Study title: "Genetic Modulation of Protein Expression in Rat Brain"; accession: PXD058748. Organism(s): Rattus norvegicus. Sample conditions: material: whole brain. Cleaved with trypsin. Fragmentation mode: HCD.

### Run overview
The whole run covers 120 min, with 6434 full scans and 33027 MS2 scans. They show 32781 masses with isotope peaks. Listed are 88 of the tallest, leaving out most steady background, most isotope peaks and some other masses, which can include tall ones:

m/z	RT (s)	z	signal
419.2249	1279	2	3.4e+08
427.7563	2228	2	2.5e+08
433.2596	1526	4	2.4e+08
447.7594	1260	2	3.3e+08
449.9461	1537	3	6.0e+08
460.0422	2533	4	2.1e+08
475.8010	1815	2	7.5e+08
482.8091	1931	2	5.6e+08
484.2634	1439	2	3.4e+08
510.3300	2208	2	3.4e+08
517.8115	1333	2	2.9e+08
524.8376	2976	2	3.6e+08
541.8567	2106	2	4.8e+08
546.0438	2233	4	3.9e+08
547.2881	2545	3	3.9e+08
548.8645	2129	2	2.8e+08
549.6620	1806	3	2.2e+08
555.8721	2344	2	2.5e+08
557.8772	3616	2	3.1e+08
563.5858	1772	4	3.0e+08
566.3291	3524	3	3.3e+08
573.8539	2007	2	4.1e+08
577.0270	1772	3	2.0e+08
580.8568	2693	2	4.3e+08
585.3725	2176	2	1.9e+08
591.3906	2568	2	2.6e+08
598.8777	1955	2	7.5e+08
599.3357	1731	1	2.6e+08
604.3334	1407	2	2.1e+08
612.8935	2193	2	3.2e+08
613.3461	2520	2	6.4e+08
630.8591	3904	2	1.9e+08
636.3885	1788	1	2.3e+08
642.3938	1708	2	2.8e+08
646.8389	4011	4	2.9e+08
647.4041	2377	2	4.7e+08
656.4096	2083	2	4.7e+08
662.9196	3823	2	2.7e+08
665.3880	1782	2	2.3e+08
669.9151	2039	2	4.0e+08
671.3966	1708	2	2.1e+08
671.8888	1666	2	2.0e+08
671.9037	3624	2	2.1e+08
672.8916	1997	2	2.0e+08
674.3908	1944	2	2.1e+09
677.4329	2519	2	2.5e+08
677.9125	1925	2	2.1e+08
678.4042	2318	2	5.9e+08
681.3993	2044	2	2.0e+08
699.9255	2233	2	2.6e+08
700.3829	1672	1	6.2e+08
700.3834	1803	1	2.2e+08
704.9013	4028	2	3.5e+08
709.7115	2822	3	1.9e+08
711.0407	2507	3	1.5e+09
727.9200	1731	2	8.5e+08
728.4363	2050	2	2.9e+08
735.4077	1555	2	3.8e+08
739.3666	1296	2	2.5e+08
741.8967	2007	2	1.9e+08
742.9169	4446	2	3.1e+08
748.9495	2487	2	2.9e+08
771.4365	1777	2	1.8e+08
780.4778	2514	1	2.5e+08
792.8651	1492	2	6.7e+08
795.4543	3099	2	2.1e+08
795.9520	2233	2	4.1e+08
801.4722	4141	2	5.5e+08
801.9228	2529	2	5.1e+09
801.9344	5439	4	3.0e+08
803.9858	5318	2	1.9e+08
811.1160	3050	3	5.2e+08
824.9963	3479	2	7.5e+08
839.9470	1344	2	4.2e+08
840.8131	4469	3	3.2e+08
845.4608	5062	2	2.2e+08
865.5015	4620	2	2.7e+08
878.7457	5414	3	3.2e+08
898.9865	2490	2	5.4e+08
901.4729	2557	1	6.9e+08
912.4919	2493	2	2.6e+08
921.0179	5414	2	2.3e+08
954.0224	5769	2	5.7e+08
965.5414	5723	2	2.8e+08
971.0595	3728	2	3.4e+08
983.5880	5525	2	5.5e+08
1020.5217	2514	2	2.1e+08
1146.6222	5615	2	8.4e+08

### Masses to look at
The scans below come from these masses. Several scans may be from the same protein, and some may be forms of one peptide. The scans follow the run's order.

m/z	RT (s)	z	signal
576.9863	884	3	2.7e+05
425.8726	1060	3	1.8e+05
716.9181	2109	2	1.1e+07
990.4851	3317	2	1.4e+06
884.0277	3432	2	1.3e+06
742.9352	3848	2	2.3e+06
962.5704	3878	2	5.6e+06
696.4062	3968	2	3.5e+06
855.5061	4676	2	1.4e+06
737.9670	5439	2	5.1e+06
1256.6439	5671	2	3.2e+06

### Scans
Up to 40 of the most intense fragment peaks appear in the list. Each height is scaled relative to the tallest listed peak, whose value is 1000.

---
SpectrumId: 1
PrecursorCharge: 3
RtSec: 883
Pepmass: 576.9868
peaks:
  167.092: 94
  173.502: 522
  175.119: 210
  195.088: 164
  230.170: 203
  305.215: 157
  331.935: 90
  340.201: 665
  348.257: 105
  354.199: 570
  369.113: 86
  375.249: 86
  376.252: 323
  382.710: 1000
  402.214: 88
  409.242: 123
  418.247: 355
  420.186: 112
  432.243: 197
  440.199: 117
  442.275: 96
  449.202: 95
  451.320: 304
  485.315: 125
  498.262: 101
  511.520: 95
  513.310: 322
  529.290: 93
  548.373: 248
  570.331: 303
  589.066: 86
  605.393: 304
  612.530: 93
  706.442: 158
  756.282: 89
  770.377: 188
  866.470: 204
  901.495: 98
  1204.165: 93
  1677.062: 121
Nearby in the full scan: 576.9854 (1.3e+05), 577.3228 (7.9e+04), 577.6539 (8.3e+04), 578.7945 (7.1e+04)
Likeliest peptide: [+304.2071]-AHGHGVC[+57.0215]TGPK[+304.2071] (99%)
Source protein: Junctophilin (Jph3, D3ZWH2)
Fragment matches:
ion	m/z
b5++	382.710
b4++	354.199
b1	376.252
b2	513.310
y1	451.320
y3	605.393
b3	570.331
y2	548.373
y5	866.470
b6++	432.243
internal HG	195.088
y4	706.442
tag ion	305.215
a2	485.315
a1	348.257
internal HG-CO	167.092

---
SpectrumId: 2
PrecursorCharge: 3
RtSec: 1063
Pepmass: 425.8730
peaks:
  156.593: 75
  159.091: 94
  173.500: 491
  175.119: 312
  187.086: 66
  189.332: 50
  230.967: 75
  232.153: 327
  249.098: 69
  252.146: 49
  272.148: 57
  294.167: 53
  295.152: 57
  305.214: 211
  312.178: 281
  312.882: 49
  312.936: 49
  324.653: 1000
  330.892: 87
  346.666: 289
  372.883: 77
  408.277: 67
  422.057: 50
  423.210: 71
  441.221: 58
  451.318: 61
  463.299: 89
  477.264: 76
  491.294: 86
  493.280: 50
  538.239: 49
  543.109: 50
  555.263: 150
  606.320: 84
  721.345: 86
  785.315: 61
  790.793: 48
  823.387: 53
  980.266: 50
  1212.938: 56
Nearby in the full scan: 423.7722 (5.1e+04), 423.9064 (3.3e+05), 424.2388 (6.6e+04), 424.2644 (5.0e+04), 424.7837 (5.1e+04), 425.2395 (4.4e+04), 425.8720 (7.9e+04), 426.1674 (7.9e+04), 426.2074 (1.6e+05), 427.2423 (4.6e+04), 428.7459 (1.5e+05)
Likeliest peptide: [+304.2071]-WDDNEHR (99%)
Source protein: Phospholipase D1 (Pld1, P70496)
Fragment matches:
ion	m/z
y1	175.119
y2	312.178
tag ion	305.214
y4	555.263
Imm-W	159.091
a1	463.299
b1	491.294
b3	721.345
b2	606.320
y2++	156.593
y3-H2O	423.210
y6	785.315
y3	441.221
y2-NH3	295.152
y2-H2O	294.167
y4-NH3	538.239

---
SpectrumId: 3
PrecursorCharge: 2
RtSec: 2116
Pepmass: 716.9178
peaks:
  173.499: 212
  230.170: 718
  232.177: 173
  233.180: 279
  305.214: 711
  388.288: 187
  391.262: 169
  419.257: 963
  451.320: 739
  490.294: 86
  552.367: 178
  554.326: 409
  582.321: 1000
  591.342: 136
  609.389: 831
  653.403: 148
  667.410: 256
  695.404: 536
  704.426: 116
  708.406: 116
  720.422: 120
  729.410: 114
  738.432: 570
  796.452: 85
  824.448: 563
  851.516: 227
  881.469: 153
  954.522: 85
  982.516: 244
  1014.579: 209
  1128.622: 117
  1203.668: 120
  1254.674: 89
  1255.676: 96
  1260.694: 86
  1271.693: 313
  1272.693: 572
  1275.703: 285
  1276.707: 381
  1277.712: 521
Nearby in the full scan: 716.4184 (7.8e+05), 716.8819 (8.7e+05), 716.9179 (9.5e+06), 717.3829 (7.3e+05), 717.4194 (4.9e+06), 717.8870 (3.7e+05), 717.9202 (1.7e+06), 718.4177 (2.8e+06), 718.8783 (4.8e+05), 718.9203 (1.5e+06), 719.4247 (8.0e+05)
Likeliest peptide: [+304.2071]-NATIYDK[+304.2071] (98%)
Source protein: Phospholipase D1 (Pld1, P70496)
Fragment matches:
ion	m/z
b1	419.257
y1	451.320
tag ion	305.214
b6	982.516
y6	1014.579
a1	391.262
b3	591.342
b4	704.426
precursor-NH3++	708.406
y3	729.410
b2	490.294
a6	954.522

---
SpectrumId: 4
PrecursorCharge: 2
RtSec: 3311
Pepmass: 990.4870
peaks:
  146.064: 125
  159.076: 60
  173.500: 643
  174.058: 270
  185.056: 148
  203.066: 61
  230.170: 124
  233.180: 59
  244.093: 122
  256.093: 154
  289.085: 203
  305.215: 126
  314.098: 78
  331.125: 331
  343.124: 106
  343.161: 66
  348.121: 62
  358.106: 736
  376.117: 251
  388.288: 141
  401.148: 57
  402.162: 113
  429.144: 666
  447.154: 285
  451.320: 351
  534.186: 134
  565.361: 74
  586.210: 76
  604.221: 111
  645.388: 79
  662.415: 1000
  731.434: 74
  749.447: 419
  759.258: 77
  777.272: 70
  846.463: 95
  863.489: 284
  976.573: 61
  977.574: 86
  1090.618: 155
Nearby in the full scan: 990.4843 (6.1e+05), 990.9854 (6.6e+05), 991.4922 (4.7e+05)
Likeliest peptide: [+42.0106]-MDSASQDINLNSPNK[+304.2071] (99%)
Source protein: Tumor protein D54 (Tpd52l2, Q6PCT3)
Fragment matches:
ion	m/z
y3	662.415
b3-H2O	358.106
b4-H2O	429.144
y4	749.447
y1	451.320
internal SQD	331.125
b4	447.154
y5	863.489
b1	174.058
b3	376.117
b2	289.085
y7	1090.618
internal DS-H2O	185.056
b5	534.186
tag ion	305.215
a1	146.064
internal QD	244.093
internal ASQD	402.162
y3-NH3	645.388
b7-H2O	759.258
y4-H2O	731.434
y2	565.361
b7	777.272
internal DIN	343.161
a3	348.121
y6	976.573
internal DS	203.066
internal SA	159.076

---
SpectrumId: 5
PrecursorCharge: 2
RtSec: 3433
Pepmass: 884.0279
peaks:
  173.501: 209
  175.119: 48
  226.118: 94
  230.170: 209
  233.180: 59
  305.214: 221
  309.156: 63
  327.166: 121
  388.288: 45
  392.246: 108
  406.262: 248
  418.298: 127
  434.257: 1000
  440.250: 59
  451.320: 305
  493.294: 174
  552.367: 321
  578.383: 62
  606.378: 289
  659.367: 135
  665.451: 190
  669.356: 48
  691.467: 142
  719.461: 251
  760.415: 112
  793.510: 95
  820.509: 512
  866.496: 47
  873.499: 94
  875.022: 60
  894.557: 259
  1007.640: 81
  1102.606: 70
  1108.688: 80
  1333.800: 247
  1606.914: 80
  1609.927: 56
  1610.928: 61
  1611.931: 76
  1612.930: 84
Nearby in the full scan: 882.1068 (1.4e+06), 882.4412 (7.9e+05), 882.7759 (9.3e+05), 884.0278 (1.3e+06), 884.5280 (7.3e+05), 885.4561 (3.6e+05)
Likeliest peptide: [+304.2071]-EPQTITQLTK[+304.2071] (99%)
Source protein: Family with sequence similarity 13, member C (Fam13c, A0ABK0LGU6)
Fragment matches:
ion	m/z
b1	434.257
y2	552.367
y1	451.320
y5	894.557
a1	406.262
y9	1333.800
tag ion	305.214
y3	665.451
b3	659.367
internal PQT	327.166
b4	760.415
y4	793.510
b5	873.499
internal PQ	226.118
y6	1007.640
y7	1108.688
b7	1102.606
internal PQT-H2O	309.156
precursor-H2O++	875.022
internal PQTI	440.250
internal PQTITQ	669.356

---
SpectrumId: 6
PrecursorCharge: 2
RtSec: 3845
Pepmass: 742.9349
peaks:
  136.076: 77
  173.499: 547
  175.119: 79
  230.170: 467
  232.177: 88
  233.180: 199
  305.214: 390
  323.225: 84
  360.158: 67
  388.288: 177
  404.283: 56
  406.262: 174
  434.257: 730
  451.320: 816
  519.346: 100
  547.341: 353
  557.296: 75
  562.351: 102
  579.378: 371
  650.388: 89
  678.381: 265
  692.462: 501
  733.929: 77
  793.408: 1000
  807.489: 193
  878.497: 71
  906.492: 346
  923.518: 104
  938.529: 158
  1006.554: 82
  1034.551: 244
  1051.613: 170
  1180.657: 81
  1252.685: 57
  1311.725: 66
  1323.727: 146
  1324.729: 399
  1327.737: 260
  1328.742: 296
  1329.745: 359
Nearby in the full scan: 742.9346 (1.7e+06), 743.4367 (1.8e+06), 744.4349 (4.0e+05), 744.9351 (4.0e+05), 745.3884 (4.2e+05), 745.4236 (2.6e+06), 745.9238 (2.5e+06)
Likeliest peptide: [+304.2071]-ELMDLQK[+304.2071] (99%)
Source protein: Ryanodine receptor 2 (Ryr2, B0LPN4)
Fragment matches:
ion	m/z
b4	793.408
y1	451.320
b1	434.257
y3	692.462
tag ion	305.214
y2	579.378
b2	547.341
b5	906.492
b3	678.381
b6	1034.551
y4	807.489
a1	406.262
y6	1051.613
y5	938.529
y2-NH3	562.351
a2	519.346
a3	650.388
a6	1006.554
precursor-H2O++	733.929
a5	878.497
internal LMD	360.158

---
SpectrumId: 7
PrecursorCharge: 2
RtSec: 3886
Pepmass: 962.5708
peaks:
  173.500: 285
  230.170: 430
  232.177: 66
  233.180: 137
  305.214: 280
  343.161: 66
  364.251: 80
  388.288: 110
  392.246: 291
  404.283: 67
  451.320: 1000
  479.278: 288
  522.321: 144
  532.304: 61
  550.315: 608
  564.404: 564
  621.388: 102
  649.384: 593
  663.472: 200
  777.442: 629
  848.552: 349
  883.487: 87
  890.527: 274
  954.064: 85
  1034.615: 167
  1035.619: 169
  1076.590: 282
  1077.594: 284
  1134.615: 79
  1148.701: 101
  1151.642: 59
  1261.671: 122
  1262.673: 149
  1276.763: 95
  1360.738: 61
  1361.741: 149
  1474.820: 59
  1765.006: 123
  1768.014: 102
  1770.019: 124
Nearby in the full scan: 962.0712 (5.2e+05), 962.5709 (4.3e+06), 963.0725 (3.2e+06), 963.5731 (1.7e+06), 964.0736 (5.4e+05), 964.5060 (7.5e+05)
Likeliest peptide: [+304.2071]-SSAVQLADGQVLK[+304.2071] (99%)
Source protein: Elongator complex protein 1 (Elp1, Q8VHU4)
Fragment matches:
ion	m/z
y1	451.320
b5	777.442
b3	550.315
b4	649.384
y2	564.404
y5	848.552
b1	392.246
b2	479.278
b8 isotope	1077.594
b8	1076.590
tag ion	305.214
b6	890.527
y3	663.472
y7 isotope	1035.619
y7	1034.615
b10 isotope	1262.673
a3	522.321
b10	1261.671
a4	621.388
precursor-NH3++	954.064
a1	364.251
b3-H2O	532.304
b11	1360.738

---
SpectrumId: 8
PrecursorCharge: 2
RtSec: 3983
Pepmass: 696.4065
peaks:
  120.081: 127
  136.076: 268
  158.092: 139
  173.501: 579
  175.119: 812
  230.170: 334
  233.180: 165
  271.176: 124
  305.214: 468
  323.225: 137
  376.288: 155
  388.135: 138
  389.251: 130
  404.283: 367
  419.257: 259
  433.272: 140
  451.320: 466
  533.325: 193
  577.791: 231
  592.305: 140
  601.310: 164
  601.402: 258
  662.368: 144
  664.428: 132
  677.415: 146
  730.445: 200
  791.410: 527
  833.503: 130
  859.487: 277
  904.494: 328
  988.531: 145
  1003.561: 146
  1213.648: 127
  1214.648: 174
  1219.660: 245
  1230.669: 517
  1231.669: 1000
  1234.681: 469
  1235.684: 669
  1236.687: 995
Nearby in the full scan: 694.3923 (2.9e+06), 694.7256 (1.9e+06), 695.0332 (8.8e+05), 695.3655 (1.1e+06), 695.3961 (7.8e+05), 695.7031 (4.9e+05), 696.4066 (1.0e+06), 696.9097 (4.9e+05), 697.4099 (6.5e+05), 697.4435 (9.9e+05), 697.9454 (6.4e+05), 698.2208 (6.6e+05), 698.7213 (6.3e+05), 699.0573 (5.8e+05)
Likeliest peptide: [+304.2071]-VEEEIVTLR (99%)
Source protein: Tumor protein D54 (Tpd52l2, Q6PCT3)
Fragment matches:
ion	m/z
y1	175.119
b4	791.410
tag ion	305.214
b1	404.283
b5	904.494
y7	859.487
y5	601.402
y6	730.445
b2	533.325
a1	376.288
b6	1003.561
y8	988.531
b3	662.368
y1-NH3	158.092
internal EEE	388.135
y3	389.251
y2-NH3	271.176

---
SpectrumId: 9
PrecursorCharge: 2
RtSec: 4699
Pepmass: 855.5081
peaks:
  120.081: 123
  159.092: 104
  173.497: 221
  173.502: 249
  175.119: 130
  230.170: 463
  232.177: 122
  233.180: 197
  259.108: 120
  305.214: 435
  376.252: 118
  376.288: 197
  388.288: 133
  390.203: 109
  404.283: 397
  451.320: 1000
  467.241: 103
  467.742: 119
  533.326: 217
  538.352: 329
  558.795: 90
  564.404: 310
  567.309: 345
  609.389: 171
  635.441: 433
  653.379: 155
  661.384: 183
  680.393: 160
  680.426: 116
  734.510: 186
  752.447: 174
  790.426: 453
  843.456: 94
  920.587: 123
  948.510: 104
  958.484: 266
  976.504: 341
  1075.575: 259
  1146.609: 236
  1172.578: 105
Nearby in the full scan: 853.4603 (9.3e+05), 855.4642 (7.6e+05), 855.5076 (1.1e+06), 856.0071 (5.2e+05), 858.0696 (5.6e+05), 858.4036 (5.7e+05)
Likeliest peptide: [+304.2071]-VEQEWVAIK[+304.2071] (99%)
Source protein: Dual specificity tyrosine-phosphorylation-regulated kinase 1A (Dyrk1a, Q63470)
Fragment matches:
ion	m/z
y1	451.320
b4	790.426
tag ion	305.214
y3	635.441
b1	404.283
b5	976.504
y2	564.404
b6	1075.575
b7	1146.609
b2	533.326
a1	376.288
y4	734.510
b3	661.384
y5	920.587
a5	948.510
Imm-W	159.092

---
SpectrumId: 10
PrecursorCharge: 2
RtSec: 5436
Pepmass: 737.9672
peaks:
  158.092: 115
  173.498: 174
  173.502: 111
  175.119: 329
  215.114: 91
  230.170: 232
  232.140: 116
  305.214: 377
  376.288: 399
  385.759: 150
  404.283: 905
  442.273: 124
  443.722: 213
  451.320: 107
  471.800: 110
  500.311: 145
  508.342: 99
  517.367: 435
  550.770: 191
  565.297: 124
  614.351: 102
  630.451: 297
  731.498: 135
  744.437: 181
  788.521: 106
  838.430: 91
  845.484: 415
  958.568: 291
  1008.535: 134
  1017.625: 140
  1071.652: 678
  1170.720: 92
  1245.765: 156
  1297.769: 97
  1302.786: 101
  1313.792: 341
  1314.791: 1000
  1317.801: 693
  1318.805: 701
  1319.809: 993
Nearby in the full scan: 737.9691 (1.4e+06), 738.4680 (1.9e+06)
Likeliest peptide: [+304.2071]-VLITGATGLLGR (99%)
Source protein: Methionine adenosyltransferase 2 subunit beta (Mat2b, Q5U2R0)
Fragment matches:
ion	m/z
b1	404.283
y11	1071.652
b2	517.367
y9	845.484
a1	376.288
tag ion	305.214
y1	175.119
b3	630.451
y10	958.568
y8	744.437
b8	1017.625
b4	731.498
y2	232.140
y1-NH3	158.092
b5	788.521
y2-NH3	215.114

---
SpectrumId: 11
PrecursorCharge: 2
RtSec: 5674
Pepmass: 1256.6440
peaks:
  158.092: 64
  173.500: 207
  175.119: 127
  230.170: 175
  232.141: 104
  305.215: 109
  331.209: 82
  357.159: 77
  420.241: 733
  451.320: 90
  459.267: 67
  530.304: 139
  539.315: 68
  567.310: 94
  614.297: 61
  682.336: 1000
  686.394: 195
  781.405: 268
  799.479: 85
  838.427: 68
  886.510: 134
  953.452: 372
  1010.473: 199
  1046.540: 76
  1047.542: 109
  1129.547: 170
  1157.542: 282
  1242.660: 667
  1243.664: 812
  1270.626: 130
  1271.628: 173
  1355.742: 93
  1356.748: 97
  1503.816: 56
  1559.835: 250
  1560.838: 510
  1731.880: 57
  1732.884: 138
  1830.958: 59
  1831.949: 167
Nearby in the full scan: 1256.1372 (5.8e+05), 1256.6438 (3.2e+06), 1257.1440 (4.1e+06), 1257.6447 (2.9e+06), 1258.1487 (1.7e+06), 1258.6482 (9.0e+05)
Likeliest peptide: [+304.2071]-DFDVGDGFIPVC[+57.0215]SLGVAQVGR (99%)
Source protein: Ryanodine receptor 2 (Ryr2, B0LPN4)
Fragment matches:
ion	m/z
b3	682.336
y12 isotope	1243.664
b1	420.241
y12	1242.660
b6	953.452
b8	1157.542
b4	781.405
y15	1559.835
b7	1010.473
y7	686.394
b9 isotope	1271.628
a8	1129.547
y5	530.304
y9	886.510
b9	1270.626
y1	175.119
tag ion	305.215
y2	232.141
y13 isotope	1356.748
b2	567.310
y13	1355.742
y8	799.479
y3	331.209
internal PVC[+57.0215]	357.159
y10	1046.540
b5	838.427
a2	539.315
y4	459.267
y1-NH3	158.092
internal PVC[+57.0215]SLG	614.297
y18	1830.958
y17	1731.880

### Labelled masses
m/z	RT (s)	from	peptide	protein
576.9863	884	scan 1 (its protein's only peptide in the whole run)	[+304.2071]-AHGHGVC[+57.0215]TGPK[+304.2071]	Jph3 (rests on one peptide)
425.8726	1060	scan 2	[+304.2071]-WDDNEHR	Pld1
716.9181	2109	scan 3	[+304.2071]-NATIYDK[+304.2071]	Pld1
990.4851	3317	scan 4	[+42.0106]-MDSASQDINLNSPNK[+304.2071]	Tpd52l2
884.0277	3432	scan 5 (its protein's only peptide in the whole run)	[+304.2071]-EPQTITQLTK[+304.2071]	Fam13c (rests on one peptide)
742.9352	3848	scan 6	[+304.2071]-ELMDLQK[+304.2071]	Ryr2
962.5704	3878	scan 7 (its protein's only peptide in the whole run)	[+304.2071]-SSAVQLADGQVLK[+304.2071]	Elp1 (rests on one peptide)
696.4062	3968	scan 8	[+304.2071]-VEEEIVTLR	Tpd52l2
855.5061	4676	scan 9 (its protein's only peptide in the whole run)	[+304.2071]-VEQEWVAIK[+304.2071]	Dyrk1a (rests on one peptide)
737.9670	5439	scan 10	[+304.2071]-VLITGATGLLGR	Mat2b
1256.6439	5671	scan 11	[+304.2071]-DFDVGDGFIPVC[+57.0215]SLGVAQVGR	Ryr2

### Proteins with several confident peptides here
- Scans 2 and 3: 2 peptides of Phospholipase D1 (Pld1, P70496). These scans cover residues 487-493 and 994-1000 of its 1074 residues.
- Scans 4 and 8: 2 peptides of Tumor protein D54 (Tpd52l2, Q6PCT3). These scans cover residues 1-15 and 56-64 of its 220 residues.
- Scans 6 and 11: 2 peptides of Ryanodine receptor 2 (Ryr2, B0LPN4). These scans cover residues 1187-1207 and 3958-3964 of its 4955 residues.